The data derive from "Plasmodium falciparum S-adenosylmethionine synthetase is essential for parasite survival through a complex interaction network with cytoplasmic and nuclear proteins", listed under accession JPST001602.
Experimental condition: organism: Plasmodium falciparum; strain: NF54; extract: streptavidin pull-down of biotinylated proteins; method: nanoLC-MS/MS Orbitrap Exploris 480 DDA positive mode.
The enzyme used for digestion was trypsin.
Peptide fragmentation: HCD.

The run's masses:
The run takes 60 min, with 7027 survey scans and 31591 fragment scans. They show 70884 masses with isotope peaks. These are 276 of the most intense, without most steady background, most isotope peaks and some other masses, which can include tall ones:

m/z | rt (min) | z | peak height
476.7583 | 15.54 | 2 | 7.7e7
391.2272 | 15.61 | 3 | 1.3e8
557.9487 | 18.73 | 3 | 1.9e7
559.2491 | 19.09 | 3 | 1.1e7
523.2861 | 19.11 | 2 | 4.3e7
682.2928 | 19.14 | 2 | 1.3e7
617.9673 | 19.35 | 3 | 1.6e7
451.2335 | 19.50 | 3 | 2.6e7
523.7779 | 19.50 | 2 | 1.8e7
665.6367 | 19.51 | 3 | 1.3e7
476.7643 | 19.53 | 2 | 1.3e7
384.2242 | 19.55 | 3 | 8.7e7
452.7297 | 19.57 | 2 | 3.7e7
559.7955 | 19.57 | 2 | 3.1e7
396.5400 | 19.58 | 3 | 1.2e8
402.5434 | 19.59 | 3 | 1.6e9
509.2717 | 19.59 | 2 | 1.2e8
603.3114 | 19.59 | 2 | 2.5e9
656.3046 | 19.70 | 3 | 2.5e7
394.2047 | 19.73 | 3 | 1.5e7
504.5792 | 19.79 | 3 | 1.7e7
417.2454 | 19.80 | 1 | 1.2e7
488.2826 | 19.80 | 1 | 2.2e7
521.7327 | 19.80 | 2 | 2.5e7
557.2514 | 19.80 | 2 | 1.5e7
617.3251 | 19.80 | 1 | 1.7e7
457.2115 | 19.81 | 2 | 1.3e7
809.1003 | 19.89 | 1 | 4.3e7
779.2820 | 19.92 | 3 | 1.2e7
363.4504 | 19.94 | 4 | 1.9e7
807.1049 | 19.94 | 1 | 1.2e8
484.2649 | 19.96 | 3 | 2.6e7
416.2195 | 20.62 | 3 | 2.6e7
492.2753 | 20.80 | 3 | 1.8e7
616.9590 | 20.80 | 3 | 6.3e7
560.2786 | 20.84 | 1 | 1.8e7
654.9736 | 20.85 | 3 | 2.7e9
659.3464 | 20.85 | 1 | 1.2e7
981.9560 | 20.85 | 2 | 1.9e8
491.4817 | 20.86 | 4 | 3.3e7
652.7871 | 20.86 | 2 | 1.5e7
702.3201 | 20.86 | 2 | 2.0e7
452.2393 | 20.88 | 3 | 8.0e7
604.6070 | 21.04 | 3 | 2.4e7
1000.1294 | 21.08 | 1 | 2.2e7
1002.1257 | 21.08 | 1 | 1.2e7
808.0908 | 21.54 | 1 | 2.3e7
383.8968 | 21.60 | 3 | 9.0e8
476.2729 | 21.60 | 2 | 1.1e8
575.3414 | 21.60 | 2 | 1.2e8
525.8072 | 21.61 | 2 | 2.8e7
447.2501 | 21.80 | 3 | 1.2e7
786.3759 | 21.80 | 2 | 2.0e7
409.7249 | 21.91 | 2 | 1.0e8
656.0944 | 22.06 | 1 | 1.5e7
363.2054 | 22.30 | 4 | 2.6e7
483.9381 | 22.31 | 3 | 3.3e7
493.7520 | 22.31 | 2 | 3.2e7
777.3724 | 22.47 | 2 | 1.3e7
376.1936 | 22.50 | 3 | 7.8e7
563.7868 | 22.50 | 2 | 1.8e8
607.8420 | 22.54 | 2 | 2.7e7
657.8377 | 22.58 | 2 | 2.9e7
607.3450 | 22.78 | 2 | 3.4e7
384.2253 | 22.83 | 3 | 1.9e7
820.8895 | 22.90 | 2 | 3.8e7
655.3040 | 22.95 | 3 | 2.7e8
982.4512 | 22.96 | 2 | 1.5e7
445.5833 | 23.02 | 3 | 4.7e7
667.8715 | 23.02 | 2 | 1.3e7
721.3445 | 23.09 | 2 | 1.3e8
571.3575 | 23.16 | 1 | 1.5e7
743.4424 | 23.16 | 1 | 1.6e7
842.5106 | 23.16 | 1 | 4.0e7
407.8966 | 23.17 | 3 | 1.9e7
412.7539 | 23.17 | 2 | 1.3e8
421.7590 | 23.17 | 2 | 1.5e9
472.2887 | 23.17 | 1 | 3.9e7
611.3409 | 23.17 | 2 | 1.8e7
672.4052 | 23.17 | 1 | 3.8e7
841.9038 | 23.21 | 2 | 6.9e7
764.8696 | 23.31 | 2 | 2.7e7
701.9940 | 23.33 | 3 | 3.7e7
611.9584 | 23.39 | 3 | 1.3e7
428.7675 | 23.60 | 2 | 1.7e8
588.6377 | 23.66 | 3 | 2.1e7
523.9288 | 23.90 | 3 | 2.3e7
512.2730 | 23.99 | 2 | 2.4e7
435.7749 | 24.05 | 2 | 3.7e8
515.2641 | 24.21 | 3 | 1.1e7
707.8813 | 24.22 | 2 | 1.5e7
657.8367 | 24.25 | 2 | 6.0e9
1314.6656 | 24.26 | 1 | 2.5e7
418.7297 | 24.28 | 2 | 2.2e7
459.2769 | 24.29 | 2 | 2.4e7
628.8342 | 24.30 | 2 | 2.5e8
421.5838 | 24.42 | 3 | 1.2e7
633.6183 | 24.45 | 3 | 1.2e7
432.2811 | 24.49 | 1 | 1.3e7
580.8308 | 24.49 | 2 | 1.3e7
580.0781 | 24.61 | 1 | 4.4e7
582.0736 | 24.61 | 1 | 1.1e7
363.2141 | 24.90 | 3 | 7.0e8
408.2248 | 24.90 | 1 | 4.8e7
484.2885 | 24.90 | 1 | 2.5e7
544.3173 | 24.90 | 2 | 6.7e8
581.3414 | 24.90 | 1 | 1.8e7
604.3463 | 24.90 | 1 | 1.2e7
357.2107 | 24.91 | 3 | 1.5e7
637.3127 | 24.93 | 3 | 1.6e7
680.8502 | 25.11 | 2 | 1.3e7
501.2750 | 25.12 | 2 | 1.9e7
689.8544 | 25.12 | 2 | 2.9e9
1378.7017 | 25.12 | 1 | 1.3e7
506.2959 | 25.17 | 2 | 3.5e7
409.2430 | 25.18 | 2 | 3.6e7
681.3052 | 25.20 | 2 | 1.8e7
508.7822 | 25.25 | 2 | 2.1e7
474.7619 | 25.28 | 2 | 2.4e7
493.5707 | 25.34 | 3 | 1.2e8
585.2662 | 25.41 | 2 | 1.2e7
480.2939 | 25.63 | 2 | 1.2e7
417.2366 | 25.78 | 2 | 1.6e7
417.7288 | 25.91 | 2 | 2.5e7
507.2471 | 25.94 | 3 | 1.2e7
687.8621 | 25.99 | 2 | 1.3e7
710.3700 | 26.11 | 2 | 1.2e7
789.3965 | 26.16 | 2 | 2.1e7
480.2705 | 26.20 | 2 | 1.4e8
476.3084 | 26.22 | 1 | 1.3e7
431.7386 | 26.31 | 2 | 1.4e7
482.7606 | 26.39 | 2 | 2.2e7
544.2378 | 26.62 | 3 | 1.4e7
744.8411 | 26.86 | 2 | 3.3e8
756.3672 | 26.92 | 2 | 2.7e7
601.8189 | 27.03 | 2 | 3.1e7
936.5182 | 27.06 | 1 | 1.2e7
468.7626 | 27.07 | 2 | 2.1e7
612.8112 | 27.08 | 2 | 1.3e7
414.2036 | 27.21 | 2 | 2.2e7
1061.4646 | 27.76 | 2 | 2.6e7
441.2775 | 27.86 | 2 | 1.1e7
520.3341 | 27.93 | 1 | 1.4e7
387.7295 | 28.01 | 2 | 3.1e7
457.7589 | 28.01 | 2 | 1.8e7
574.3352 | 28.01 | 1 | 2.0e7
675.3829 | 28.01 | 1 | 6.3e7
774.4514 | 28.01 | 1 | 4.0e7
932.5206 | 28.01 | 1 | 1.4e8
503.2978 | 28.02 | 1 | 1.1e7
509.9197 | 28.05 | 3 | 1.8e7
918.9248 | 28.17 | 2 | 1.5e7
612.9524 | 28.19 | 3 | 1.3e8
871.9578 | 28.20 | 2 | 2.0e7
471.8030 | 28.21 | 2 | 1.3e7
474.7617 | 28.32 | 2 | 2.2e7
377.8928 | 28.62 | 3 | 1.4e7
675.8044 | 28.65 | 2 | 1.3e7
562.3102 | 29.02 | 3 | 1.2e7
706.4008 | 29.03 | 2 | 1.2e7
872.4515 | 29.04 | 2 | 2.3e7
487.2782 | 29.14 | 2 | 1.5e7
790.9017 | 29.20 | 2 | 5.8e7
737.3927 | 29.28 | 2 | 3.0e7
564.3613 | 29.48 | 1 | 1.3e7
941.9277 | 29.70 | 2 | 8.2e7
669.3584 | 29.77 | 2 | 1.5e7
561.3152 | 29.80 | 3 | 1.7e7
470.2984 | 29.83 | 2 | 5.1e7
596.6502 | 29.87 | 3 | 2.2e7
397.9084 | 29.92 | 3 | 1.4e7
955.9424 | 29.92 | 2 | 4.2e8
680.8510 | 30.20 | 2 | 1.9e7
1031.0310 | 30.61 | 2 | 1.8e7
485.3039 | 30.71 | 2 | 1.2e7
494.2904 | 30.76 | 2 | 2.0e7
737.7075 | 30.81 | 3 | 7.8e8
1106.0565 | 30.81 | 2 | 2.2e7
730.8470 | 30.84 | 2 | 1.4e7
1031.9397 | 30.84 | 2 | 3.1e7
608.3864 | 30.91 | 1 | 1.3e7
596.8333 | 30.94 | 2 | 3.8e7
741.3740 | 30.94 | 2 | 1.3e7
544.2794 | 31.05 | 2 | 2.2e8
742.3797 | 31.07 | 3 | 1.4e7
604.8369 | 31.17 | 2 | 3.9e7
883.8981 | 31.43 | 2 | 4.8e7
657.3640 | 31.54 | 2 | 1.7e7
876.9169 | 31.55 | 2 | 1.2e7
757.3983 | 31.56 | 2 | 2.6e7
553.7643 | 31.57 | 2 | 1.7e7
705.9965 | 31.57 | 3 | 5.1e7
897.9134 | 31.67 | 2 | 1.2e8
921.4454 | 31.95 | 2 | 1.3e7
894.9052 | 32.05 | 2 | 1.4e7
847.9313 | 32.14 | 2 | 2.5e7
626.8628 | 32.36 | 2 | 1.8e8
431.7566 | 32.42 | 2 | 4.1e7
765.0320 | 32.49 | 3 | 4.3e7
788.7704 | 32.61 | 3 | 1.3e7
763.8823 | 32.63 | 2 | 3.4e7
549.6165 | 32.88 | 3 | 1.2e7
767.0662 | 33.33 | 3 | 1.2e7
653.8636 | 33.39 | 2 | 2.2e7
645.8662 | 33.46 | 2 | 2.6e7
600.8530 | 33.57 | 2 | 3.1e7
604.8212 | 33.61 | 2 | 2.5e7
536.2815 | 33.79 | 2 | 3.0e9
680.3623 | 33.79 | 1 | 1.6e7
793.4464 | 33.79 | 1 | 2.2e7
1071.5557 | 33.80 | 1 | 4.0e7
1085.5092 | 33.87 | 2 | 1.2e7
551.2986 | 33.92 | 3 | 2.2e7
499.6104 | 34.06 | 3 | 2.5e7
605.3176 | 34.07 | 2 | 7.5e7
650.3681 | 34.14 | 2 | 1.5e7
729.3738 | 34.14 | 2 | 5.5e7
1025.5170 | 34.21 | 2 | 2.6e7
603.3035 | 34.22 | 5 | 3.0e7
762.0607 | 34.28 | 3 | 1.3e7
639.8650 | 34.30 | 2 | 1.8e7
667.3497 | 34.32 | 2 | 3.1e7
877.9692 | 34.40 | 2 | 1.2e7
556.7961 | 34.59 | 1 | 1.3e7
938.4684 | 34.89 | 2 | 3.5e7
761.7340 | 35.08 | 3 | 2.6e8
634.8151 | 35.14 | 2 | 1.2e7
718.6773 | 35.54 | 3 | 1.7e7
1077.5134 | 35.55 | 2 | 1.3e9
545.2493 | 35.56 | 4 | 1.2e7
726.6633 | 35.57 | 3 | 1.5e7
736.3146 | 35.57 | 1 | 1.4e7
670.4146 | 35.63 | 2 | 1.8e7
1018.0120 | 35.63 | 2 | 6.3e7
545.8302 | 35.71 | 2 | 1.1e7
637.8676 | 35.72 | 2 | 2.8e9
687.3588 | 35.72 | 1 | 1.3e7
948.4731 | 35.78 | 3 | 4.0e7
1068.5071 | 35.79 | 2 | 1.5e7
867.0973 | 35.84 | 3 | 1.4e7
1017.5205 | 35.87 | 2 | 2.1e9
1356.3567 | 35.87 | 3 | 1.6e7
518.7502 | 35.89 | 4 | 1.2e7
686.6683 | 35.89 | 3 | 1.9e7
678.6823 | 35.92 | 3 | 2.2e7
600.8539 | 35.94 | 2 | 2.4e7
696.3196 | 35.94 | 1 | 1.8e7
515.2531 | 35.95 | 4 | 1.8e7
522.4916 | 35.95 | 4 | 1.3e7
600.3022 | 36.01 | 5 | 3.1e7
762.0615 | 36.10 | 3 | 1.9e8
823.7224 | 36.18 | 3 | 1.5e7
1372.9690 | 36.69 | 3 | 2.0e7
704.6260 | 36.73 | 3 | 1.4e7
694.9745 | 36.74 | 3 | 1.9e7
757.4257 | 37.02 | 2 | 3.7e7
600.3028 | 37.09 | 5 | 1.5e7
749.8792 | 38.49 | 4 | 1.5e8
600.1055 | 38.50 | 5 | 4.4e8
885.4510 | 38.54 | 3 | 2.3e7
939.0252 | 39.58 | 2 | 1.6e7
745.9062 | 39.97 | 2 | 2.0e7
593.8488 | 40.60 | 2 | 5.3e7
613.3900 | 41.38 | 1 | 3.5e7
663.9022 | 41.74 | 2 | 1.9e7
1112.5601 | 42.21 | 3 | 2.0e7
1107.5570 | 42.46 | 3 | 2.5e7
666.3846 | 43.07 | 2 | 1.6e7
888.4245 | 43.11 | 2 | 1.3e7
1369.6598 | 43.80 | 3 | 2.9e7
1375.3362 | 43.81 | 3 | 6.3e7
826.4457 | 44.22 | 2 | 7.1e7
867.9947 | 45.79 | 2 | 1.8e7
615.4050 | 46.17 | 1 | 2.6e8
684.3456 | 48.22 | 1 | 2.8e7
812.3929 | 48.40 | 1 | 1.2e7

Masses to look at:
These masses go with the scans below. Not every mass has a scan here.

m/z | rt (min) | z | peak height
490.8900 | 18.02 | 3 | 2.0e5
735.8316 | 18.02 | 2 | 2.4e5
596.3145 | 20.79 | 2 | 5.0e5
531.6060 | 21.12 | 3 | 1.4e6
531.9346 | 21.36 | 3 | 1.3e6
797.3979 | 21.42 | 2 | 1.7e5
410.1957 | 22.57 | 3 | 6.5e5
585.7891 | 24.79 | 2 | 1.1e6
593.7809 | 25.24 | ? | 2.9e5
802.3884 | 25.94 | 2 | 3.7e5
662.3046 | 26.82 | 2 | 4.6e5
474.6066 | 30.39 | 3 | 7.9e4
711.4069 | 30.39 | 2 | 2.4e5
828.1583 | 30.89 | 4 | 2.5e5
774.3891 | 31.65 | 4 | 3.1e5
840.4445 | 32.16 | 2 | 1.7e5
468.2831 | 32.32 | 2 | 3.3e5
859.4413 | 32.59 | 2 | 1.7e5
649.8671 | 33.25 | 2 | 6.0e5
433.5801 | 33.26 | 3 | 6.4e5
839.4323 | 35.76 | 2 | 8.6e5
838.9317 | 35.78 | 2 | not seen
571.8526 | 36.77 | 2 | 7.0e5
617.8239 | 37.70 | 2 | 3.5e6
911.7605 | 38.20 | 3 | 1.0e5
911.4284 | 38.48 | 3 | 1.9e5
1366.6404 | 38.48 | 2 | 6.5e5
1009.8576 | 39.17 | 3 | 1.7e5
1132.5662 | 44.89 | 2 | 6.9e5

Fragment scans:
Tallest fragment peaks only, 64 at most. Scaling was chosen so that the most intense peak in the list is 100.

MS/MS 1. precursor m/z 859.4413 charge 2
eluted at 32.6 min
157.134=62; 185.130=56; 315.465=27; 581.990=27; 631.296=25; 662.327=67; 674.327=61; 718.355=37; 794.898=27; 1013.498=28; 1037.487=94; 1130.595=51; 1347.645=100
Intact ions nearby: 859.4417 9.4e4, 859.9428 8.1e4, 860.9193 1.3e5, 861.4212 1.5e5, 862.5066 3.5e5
ID: AIVSPGGVGFDINC(+57.02)GVR - probable, 90%
Ions assigned:
718.36: y6
1037.49: y9
1347.65: y13
674.33: y13^2
185.13: b2
157.13: a2

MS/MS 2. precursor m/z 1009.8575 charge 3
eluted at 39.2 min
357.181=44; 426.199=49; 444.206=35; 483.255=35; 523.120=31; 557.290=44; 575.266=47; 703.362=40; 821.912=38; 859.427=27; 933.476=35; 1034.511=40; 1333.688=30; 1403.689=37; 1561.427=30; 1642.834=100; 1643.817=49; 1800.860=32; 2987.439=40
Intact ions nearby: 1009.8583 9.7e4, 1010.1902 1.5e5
ID: DIQSLLSNLSVGSAPAAAAQVTTEKPSEDK - probable, 90%
Ions assigned:
575.27: y5
703.36: y6
1034.51: y9
1403.69: y13
1642.83: y16
821.91: y16^2
357.18: b3
444.21: b4
557.29: b5
426.20: b4-H2O

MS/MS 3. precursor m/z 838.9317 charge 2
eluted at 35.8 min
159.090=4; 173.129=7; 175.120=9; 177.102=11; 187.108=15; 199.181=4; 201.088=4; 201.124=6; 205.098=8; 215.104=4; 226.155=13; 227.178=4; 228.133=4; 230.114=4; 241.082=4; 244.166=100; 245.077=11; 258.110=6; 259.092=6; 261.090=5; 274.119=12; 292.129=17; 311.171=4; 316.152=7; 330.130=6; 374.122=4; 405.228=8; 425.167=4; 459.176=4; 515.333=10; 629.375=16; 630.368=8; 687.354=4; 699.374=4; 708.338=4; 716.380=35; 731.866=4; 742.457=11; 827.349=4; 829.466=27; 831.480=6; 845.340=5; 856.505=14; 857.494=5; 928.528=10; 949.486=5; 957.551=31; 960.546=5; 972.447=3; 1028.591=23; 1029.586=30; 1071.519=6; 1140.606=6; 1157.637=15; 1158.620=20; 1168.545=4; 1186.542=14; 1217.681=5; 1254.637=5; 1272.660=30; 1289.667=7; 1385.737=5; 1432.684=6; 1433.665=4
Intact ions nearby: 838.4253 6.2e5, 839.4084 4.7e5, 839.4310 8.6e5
ID: GFSLDEATNLNGGLLR - probable, 90%
Ions assigned:
175.12: y1
515.33: y5
629.38: y6
742.46: y7
856.51: y8
957.55: y9
1028.59: y10
1157.64: y11
1272.66: y12
1385.74: y13
205.10: b2
292.13: b3
1140.61: y11-NH3
1254.64: y12-H2O
274.12: b3-H2O
177.10: a2
228.13: int. GGL
316.15: int. SLD
Likely also present: GAEEMETVIPVDVMR, 2+, precursor 838.41. Ions: b3 258.11, y3 405.23, y6 716.38, y7 829.47, y8 928.53, y9 1029.59, y10 1158.62, y11 1289.67

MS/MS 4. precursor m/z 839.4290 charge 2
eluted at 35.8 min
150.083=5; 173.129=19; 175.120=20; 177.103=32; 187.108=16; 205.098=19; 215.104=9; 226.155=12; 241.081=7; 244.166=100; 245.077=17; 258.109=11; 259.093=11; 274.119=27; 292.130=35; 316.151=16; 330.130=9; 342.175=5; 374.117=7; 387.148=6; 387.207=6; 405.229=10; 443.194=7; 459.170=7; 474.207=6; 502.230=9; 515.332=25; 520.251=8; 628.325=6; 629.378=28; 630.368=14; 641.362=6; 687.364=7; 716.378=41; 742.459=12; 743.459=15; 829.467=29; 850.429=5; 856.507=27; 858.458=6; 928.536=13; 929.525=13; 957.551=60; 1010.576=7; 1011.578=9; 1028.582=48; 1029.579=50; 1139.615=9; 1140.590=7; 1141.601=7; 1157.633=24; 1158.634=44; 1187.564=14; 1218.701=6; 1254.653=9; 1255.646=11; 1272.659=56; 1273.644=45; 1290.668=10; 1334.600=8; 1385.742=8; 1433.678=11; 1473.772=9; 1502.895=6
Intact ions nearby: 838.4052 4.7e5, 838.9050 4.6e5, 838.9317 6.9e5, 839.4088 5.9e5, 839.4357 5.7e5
ID: GFSLDEATNLNGGLLR isolated at M+1 - probable, 85% / another sequence or form - unlikely, 15%
Ions assigned:
175.12: y1
515.33: y5
629.38: y6
742.46: y7
856.51: y8
957.55: y9
1028.58: y10
1157.63: y11
1272.66: y12
1385.74: y13
205.10: b2
292.13: b3
1010.58: y10-H2O
1139.62: y11-H2O
1254.65: y12-H2O
628.33: y12-NH3^2
274.12: b3-H2O
387.21: b4-H2O
502.23: b5-H2O
177.10: a2
245.08: int. DE
316.15: int. SLD
743.46: y7 isotope
1011.58: y10-H2O isotope
1029.58: y10 isotope
1158.63: y11 isotope
1255.65: y12-H2O isotope

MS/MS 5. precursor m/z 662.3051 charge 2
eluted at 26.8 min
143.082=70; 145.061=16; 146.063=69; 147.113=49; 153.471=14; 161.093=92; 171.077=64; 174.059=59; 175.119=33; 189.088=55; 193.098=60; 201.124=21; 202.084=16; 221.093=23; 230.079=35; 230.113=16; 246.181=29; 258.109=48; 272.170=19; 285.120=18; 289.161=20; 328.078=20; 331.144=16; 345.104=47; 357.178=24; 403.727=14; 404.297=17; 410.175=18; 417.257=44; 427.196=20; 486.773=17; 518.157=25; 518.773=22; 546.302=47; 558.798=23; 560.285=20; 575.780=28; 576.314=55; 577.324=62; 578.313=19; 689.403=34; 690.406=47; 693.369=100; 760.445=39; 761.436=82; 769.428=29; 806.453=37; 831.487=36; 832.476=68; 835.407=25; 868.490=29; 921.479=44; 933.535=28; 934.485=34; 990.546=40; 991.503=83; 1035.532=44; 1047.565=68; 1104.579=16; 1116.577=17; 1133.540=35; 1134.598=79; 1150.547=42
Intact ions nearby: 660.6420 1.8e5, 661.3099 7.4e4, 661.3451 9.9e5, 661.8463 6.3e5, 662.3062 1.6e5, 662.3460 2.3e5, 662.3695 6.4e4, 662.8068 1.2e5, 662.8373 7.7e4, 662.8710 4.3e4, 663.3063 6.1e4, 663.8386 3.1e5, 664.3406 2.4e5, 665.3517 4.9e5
ID: (+42.01)-MDNDIFEKNR - confident, 99%
Ions assigned:
175.12: y1
289.16: y2
417.26: y3
546.30: y4
693.37: y5
806.45: y6
403.73: y6^2
921.48: y7
1035.53: y8
1150.55: y9
575.78: y9^2
174.06: b1
518.16: b4
146.06: a1
345.10: int. DND

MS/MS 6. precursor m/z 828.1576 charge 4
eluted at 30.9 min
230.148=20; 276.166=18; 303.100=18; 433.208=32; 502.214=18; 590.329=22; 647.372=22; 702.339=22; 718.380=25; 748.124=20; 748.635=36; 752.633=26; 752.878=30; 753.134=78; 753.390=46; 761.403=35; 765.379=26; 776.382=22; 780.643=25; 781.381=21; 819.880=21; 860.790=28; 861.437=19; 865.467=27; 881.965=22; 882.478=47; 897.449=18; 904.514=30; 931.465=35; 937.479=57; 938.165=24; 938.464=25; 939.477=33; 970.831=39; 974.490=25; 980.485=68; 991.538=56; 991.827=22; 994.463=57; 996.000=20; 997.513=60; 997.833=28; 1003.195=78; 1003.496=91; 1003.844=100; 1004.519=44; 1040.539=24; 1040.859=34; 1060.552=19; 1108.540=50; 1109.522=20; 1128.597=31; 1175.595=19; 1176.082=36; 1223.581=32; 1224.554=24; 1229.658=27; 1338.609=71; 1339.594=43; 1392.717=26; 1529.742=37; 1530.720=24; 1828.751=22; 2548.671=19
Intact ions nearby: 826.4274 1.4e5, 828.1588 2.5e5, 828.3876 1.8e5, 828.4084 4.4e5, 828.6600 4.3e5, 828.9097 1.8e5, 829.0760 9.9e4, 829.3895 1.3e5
ID: (+42.01)-MEPTTETKTEEIDLEKYTHSGSIANTTLK - probable, 90%
Ions assigned:
647.37: y6
904.51: y9
991.54: y10
1128.60: y11
1229.66: y12
1392.72: y13
881.97: y16^2
939.48: y17^2
1060.55: y19^2
1175.60: y21^2
970.83: y26^3
752.63: y27^4
303.10: b2
752.88: y27^4 isotope
753.13: y27^4 2nd isotope
753.39: y27^4 3rd isotope

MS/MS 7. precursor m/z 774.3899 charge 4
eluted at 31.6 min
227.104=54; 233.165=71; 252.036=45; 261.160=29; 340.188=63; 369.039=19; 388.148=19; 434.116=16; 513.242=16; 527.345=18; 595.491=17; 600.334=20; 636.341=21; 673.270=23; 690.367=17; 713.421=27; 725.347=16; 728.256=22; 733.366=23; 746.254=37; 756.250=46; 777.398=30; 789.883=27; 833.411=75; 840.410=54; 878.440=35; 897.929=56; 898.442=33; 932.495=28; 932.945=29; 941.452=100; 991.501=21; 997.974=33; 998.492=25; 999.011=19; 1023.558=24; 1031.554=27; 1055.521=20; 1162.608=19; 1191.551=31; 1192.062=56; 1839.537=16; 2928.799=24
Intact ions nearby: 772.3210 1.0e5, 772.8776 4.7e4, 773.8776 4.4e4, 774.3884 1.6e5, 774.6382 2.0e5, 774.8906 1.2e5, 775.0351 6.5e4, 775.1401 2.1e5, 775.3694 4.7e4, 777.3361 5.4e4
ID: IFPELIGGSADLSESNC(+57.02)TSLKEENDIKK - probable, 90%
Ions assigned:
789.88: y13^2
833.41: y14^2
897.93: y15^2
941.45: y16^2
997.97: y17^2
1055.52: y18^2
1191.55: y22^2
261.16: b2
600.33: b5
713.42: b6
932.95: y16-NH3^2
233.17: a2
340.19: int. PEL
1192.06: y22^2 isotope

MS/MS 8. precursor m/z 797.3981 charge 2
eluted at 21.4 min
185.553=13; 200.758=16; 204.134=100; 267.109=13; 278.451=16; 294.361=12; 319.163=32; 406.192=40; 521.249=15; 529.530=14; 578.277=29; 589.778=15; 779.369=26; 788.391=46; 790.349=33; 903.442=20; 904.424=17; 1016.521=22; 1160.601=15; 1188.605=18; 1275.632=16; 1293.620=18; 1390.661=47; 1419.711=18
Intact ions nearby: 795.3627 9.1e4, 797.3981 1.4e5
ID: NSYRPGDIITASN(+0.98)GK - confident, 99%
Ions assigned:
204.13: y2
319.16: y3
406.19: y4
578.28: y6
521.25: b4
790.35: b7
903.44: b8
1016.52: b9
1188.61: b11
1275.63: b12
1390.66: b13
1160.60: a11
788.39: parent-H2O^2

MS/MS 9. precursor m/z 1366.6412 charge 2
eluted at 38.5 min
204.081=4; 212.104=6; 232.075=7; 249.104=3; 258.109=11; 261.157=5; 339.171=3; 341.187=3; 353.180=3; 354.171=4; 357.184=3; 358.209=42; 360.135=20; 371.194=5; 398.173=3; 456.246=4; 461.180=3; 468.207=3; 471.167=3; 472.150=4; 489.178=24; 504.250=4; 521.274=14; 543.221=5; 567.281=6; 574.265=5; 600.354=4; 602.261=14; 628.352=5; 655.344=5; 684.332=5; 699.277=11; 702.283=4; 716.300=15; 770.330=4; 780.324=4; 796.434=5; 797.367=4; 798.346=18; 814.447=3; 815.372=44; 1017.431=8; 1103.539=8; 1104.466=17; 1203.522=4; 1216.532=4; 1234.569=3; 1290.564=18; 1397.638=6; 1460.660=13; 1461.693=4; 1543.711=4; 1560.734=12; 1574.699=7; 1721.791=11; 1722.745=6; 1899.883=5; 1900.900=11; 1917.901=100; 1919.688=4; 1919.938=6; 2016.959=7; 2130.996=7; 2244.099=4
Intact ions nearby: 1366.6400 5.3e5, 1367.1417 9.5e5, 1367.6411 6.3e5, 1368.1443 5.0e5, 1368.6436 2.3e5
ID: C(+57.02)AQELNVPVFNGISVSSDMYYPNK - confident, 99%
Ions assigned:
261.16: y2
358.21: y3
521.27: y4
684.33: y5
1017.43: y8
1104.47: y9
1203.52: y10
1290.56: y11
1460.66: y13
1574.70: y14
1721.79: y15
2016.96: y18
2131.00: y19
2244.10: y20
232.08: b2
360.14: b3
489.18: b4
602.26: b5
716.30: b6
815.37: b7
1917.90: b18
341.19: y3-NH3
504.25: y4-NH3
471.17: b4-H2O
472.15: b4-NH3
699.28: b6-NH3
797.37: b7-H2O
798.35: b7-NH3
1899.88: b18-H2O
1900.90: b18-NH3
204.08: a2
461.18: a4
574.27: a5
212.10: int. PN
258.11: int. QE
353.18: int. QEL-H2O
371.19: int. QEL
456.25: int. ELNV

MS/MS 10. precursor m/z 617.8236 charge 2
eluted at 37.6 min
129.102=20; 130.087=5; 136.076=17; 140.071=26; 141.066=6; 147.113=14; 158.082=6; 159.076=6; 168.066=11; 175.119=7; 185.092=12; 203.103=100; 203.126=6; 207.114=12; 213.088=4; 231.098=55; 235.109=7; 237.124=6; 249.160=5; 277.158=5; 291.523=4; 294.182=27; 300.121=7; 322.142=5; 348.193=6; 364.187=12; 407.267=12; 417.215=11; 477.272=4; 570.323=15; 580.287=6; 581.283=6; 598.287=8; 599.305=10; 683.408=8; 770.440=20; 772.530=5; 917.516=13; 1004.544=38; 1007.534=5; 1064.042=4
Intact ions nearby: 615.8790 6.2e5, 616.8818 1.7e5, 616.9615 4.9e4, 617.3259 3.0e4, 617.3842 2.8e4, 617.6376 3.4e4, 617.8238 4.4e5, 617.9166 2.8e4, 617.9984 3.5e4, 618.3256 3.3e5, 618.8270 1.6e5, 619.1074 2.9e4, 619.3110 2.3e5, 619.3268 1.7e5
ID: TESFSLYIFK - confident, 99%
Ions assigned:
147.11: y1
294.18: y2
407.27: y3
570.32: y4
683.41: y5
770.44: y6
917.52: y7
1004.54: y8
231.10: b2
129.10: y1-H2O
130.09: y1-NH3
277.16: y2-NH3
213.09: b2-H2O
300.12: b3-H2O
203.10: a2
207.11: int. SF-CO
235.11: int. SF
322.14: int. SFS
348.19: int. FSL
364.19: int. SLY
477.27: int. SLYI
136.08: Imm-Y

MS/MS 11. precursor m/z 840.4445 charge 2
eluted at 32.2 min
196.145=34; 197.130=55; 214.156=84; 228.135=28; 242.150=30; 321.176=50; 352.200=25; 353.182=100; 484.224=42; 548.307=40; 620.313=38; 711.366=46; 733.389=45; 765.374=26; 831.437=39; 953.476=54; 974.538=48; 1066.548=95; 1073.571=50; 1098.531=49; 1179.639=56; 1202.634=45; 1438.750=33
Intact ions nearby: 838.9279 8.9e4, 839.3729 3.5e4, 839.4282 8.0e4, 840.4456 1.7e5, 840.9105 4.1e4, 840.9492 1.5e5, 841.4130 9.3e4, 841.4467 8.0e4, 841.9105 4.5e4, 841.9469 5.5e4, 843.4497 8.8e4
ID: QIQMLLNQYNISSK - confident, 99%
Ions assigned:
321.18: y3
548.31: y5
711.37: y6
953.48: y8
1066.55: y9
1179.64: y10
1438.75: y12
242.15: b2
352.20: b3-H2O
353.18: b3-NH3
484.22: b4-NH3
214.16: a2
831.44: parent-H2O^2
228.14: int. LN

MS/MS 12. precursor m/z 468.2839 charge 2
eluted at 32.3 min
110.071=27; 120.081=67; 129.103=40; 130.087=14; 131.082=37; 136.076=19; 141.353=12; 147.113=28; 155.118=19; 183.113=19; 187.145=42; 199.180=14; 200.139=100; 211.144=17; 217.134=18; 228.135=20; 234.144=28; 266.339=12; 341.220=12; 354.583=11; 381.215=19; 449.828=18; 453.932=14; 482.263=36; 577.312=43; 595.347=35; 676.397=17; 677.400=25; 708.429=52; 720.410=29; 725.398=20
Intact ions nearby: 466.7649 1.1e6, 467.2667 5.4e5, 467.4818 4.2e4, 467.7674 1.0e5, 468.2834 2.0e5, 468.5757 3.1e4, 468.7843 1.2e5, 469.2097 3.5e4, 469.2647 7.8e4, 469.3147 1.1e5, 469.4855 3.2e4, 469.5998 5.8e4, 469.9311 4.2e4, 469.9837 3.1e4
ID: NLLITFSK - confident, 99%
Ions assigned:
147.11: y1
234.14: y2
381.22: y3
482.26: y4
595.35: y5
708.43: y6
228.14: b2
341.22: b3
129.10: y1-H2O
130.09: y1-NH3
200.14: a2
120.08: Imm-F

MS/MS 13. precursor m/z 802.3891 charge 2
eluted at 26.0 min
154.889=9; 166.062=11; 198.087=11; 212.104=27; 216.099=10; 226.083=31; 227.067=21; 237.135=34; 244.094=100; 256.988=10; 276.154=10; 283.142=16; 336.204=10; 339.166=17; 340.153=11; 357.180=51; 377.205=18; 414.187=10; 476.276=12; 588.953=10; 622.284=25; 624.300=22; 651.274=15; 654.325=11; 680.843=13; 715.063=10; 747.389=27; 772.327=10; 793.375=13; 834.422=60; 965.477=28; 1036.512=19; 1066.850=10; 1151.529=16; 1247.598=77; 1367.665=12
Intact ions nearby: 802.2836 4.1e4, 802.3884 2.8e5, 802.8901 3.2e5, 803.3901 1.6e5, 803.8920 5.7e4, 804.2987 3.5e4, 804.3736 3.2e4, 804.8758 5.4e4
ID: QDLPNAMSAAEVTEK - confident, 99%
Ions assigned:
276.15: y2
377.21: y3
476.28: y4
747.39: y7
834.42: y8
965.48: y9
1036.51: y10
1247.60: y12
624.30: y12^2
680.84: y13^2
244.09: b2
357.18: b3
226.08: b2-H2O
227.07: b2-NH3
339.17: b3-H2O
340.15: b3-NH3
622.28: b6-NH3
216.10: a2
793.38: parent-H2O^2
212.10: int. PN
283.14: int. PNA

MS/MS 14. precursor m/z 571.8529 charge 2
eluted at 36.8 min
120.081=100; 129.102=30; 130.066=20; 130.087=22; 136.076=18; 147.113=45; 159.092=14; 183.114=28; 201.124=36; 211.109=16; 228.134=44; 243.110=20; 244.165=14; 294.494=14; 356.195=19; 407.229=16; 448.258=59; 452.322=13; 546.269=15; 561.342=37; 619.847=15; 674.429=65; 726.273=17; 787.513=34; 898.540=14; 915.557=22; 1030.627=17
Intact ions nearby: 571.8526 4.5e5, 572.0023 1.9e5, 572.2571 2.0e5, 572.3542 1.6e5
ID: LNQILIGMLK - confident, 99%
Ions assigned:
147.11: y1
448.26: y4
561.34: y5
674.43: y6
787.51: y7
228.13: b2
356.20: b3
129.10: y1-H2O
130.09: y1-NH3
898.54: y8-NH3
211.11: b2-NH3
243.11: int. NQ

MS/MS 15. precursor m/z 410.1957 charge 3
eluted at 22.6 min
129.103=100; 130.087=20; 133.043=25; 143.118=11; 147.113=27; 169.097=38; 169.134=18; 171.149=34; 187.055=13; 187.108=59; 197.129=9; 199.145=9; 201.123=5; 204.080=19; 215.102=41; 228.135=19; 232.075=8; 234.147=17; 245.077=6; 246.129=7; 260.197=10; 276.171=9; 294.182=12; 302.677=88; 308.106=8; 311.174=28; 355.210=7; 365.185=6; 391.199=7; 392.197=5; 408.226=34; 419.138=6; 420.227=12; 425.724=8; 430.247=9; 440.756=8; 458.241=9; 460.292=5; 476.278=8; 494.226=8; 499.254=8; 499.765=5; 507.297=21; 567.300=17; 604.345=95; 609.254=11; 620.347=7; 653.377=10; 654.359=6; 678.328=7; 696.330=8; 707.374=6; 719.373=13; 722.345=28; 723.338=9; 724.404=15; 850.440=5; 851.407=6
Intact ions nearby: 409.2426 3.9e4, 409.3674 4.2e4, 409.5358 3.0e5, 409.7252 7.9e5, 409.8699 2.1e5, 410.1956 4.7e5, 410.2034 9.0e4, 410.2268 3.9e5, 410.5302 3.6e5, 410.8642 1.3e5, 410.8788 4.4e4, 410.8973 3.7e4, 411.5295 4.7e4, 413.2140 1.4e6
ID: C(+57.02)AFKIDEMSK - confident, 99%
Ions assigned:
147.11: y1
234.15: y2
365.19: y3
494.23: y4
609.25: y5
722.35: y6
850.44: y7
425.72: y7^2
499.25: y8^2
232.08: b2
129.10: y1-H2O
130.09: y1-NH3
133.04: a1
204.08: a2

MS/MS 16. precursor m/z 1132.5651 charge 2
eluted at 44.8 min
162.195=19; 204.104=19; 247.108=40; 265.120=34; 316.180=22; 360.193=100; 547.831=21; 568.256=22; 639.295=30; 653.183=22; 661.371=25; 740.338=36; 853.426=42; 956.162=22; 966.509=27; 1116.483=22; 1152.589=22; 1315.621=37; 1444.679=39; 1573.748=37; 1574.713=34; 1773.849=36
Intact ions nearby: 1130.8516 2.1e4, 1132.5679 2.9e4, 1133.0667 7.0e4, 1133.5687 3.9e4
ID: YTLITVEEYADILTAC(+57.02)NFK - confident, 99%
Ions assigned:
568.26: y4
639.30: y5
740.34: y6
853.43: y7
966.51: y8
1152.59: y10
1315.62: y11
1444.68: y12
1573.75: y13
1773.85: y15
265.12: b2
247.11: b2-H2O
360.19: b3-H2O

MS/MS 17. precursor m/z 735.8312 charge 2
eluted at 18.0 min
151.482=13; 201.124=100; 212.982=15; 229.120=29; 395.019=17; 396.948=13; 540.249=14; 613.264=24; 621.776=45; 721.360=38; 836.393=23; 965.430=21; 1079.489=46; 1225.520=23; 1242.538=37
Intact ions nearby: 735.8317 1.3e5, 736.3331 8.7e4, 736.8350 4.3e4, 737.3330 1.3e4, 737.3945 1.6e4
ID: DIYNEDTGRMEK - probable, 90%
Ions assigned:
721.36: y6
836.39: y7
965.43: y8
1079.49: y9
540.25: y9^2
1242.54: y10
621.78: y10^2
229.12: b2
1225.52: y10-NH3
613.26: y10-NH3^2
201.12: a2

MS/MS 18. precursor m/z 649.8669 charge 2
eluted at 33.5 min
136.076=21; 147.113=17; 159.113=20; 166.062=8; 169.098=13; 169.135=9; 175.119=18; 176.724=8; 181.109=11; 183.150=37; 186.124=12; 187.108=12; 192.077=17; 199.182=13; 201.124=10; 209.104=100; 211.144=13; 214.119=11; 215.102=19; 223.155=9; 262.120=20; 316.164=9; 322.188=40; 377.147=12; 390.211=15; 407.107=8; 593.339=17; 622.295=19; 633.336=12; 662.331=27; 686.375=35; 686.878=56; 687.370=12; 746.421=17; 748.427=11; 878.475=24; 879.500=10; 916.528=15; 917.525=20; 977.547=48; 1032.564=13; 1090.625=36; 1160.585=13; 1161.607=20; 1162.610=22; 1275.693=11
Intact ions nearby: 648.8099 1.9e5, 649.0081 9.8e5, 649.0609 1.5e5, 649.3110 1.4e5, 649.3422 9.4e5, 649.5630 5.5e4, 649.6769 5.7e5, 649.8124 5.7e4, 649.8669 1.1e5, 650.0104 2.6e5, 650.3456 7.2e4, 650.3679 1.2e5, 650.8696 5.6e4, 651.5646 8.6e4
ID: AHIVGIDIFTGR - probable, 90%
Ions assigned:
175.12: y1
593.34: y5
878.48: y8
977.55: y9
1090.63: y10
209.10: b2
322.19: b3
316.16: y3-NH3
181.11: a2

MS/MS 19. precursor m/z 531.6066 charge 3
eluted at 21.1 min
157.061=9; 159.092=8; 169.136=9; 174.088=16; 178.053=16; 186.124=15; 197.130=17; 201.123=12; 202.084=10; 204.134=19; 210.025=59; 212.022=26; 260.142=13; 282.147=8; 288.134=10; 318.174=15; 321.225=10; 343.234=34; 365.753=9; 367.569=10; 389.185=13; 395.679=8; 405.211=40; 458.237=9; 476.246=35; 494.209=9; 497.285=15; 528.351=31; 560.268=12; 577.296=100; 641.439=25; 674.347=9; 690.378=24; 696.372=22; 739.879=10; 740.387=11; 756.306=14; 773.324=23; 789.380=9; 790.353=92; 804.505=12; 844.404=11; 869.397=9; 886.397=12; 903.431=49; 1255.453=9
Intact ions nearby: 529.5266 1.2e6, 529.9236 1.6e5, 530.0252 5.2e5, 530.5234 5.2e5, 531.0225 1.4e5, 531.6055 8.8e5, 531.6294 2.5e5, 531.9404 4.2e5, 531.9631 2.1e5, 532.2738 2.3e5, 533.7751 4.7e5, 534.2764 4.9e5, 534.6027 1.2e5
Relative to scan 8, the neutral mass is about 0.98 Da lighter. Shared peaks include that scan's b7, b8 and y2. Moved by the same mass: scan 8's y3 to 318.17, y4 to 405.21, y6 to 577.30.
ID: NSYRPGDIITASNGK - confident, 99%
Ions assigned:
204.13: y2
318.17: y3
405.21: y4
476.25: y5
577.30: y6
690.38: y7
696.37: y13^2
739.88: y14^2
202.08: b2
790.35: b7
395.68: b7^2
903.43: b8
186.12: y2-H2O
458.24: y5-H2O
560.27: y6-NH3
773.32: b7-NH3
886.40: b8-NH3
174.09: a2

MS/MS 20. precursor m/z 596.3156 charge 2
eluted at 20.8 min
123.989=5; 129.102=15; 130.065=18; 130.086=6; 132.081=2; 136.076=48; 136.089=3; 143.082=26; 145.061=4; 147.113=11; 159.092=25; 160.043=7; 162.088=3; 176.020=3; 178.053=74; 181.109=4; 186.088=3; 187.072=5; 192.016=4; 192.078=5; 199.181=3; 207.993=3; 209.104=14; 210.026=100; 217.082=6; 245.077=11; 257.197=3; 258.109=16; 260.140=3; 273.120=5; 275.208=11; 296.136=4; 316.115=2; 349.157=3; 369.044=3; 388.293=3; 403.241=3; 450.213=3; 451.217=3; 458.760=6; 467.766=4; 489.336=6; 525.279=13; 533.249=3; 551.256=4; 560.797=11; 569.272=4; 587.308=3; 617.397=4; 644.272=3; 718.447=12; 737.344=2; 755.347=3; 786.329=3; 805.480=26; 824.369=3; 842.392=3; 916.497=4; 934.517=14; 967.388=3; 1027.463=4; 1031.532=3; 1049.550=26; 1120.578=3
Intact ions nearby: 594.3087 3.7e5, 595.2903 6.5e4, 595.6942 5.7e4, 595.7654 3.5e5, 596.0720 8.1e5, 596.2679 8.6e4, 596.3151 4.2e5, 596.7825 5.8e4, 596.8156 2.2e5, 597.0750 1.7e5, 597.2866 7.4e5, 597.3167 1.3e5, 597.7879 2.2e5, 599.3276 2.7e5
ID: AADESTQTIKK - confident, 99%
Ions assigned:
147.11: y1
275.21: y2
388.29: y3
489.34: y4
617.40: y5
718.45: y6
805.48: y7
403.24: y7^2
934.52: y8
467.77: y8^2
1049.55: y9
525.28: y9^2
1120.58: y10
560.80: y10^2
143.08: b2
258.11: b3
129.10: y1-H2O
130.09: y1-NH3
257.20: y2-H2O
458.76: y8-H2O^2
1031.53: y9-H2O
786.33: b8-H2O
587.31: parent-H2O^2
316.12: int. ADE

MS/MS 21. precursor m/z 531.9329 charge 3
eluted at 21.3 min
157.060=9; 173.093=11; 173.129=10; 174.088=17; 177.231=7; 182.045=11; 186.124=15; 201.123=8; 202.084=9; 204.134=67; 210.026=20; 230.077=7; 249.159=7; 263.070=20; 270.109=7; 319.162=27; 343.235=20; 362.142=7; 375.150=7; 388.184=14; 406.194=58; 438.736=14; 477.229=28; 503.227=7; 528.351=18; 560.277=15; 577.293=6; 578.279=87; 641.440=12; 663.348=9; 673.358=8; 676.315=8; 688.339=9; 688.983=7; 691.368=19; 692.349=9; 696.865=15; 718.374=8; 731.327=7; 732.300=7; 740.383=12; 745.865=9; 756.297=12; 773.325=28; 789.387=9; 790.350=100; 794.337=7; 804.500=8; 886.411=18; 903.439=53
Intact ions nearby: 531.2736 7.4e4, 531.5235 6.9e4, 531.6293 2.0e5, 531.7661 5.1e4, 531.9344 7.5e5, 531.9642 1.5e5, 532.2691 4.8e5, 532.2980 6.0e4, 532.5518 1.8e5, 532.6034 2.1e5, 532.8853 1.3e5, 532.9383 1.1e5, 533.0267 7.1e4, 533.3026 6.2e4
The same neutral mass as scan 8, at another charge and at about the same time. Recurring here: that scan's b7, b8, y2, y3, y4 and y6.
ID: NSYRPGDIITASN(+0.98)GK - confident, 99%
Ions assigned:
204.13: y2
319.16: y3
406.19: y4
477.23: y5
578.28: y6
691.37: y7
696.87: y13^2
740.38: y14^2
202.08: b2
790.35: b7
903.44: b8
186.12: y2-H2O
388.18: y4-H2O
560.28: y6-H2O
673.36: y7-H2O
688.34: y13-NH3^2
503.23: b4-H2O
773.33: b7-NH3
886.41: b8-NH3
174.09: a2
173.09: int. TA
270.11: int. PGD
375.15: int. TASN(+0.98)

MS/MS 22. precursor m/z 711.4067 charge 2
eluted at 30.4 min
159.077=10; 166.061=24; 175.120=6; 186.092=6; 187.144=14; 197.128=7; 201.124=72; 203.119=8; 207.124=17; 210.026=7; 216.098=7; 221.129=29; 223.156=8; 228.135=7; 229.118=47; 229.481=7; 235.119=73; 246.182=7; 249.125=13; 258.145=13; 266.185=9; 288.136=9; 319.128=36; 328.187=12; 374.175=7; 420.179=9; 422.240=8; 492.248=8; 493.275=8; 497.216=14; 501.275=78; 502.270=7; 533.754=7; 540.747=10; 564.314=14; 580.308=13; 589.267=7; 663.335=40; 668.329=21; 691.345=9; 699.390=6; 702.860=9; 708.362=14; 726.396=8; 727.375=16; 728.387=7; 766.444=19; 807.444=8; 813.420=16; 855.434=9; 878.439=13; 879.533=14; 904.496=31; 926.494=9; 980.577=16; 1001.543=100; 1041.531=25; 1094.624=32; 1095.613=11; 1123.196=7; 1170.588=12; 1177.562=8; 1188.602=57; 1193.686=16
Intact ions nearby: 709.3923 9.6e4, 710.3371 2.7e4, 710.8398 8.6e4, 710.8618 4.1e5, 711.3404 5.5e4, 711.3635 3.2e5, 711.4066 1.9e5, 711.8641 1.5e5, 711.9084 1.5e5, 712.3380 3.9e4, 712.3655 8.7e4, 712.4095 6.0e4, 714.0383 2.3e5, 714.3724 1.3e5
ID: DIVNTITYNLKK - probable, 90%
Ions assigned:
766.44: y6
879.53: y7
980.58: y8
1094.62: y9
1193.69: y10
229.12: b2
328.19: b3
201.12: a2

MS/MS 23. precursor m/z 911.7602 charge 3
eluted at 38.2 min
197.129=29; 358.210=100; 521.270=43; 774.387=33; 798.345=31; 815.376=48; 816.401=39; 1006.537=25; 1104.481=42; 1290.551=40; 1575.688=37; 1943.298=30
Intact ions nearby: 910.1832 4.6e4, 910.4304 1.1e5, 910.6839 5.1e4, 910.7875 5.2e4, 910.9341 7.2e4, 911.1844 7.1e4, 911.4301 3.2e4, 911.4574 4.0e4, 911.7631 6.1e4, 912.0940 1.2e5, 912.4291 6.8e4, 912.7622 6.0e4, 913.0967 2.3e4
ID: C(+57.02)AQELNVPVFN(+0.98)GISVSSDMYYPNK - possible, 50% / C(+57.02)AQELN(+0.98)VPVFNGISVSSDMYYPNK - unlikely, 35% / C(+57.02)AQ(+0.98)ELNVPVFNGISVSSDMYYPNK - unlikely, 5%
Ions assigned (best match):
358.21: y3
521.27: y4
1104.48: y9
1290.55: y11
1575.69: y14
815.38: b7
798.35: b7-NH3
197.13: int. VP

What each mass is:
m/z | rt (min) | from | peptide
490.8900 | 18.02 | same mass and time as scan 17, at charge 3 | DIYNEDTGRMEK
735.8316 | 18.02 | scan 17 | DIYNEDTGRMEK
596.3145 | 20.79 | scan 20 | AADESTQTIKK
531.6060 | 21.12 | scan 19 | NSYRPGDIITASNGK
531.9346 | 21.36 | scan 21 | NSYRPGDIITASN(+0.98)GK
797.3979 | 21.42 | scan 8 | NSYRPGDIITASN(+0.98)GK
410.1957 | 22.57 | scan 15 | C(+57.02)AFKIDEMSK
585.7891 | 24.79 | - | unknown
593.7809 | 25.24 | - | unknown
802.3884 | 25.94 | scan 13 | QDLPNAMSAAEVTEK
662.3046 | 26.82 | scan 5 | (+42.01)-MDNDIFEKNR
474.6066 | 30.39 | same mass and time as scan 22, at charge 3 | DIVNTITYNLKK
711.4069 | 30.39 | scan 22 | DIVNTITYNLKK
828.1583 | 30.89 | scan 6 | (+42.01)-MEPTTETKTEEIDLEKYTHSGSIANTTLK
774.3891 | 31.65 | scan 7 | IFPELIGGSADLSESNC(+57.02)TSLKEENDIKK
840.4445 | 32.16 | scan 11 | QIQMLLNQYNISSK
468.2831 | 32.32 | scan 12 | NLLITFSK
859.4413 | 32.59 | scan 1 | AIVSPGGVGFDINC(+57.02)GVR
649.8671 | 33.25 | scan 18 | AHIVGIDIFTGR
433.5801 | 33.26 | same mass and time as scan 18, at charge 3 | AHIVGIDIFTGR
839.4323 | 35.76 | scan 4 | GFSLDEATNLNGGLLR isolated at M+1
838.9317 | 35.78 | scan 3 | GFSLDEATNLNGGLLR
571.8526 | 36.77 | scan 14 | LNQILIGMLK
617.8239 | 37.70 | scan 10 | TESFSLYIFK
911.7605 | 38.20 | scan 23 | C(+57.02)AQELNVPVFN(+0.98)GISVSSDMYYPNK (uncertain)
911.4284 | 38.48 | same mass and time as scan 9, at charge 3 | C(+57.02)AQELNVPVFNGISVSSDMYYPNK
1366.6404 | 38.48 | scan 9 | C(+57.02)AQELNVPVFNGISVSSDMYYPNK
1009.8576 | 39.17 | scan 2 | DIQSLLSNLSVGSAPAAAAQVTTEKPSEDK
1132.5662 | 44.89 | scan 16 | YTLITVEEYADILTAC(+57.02)NFK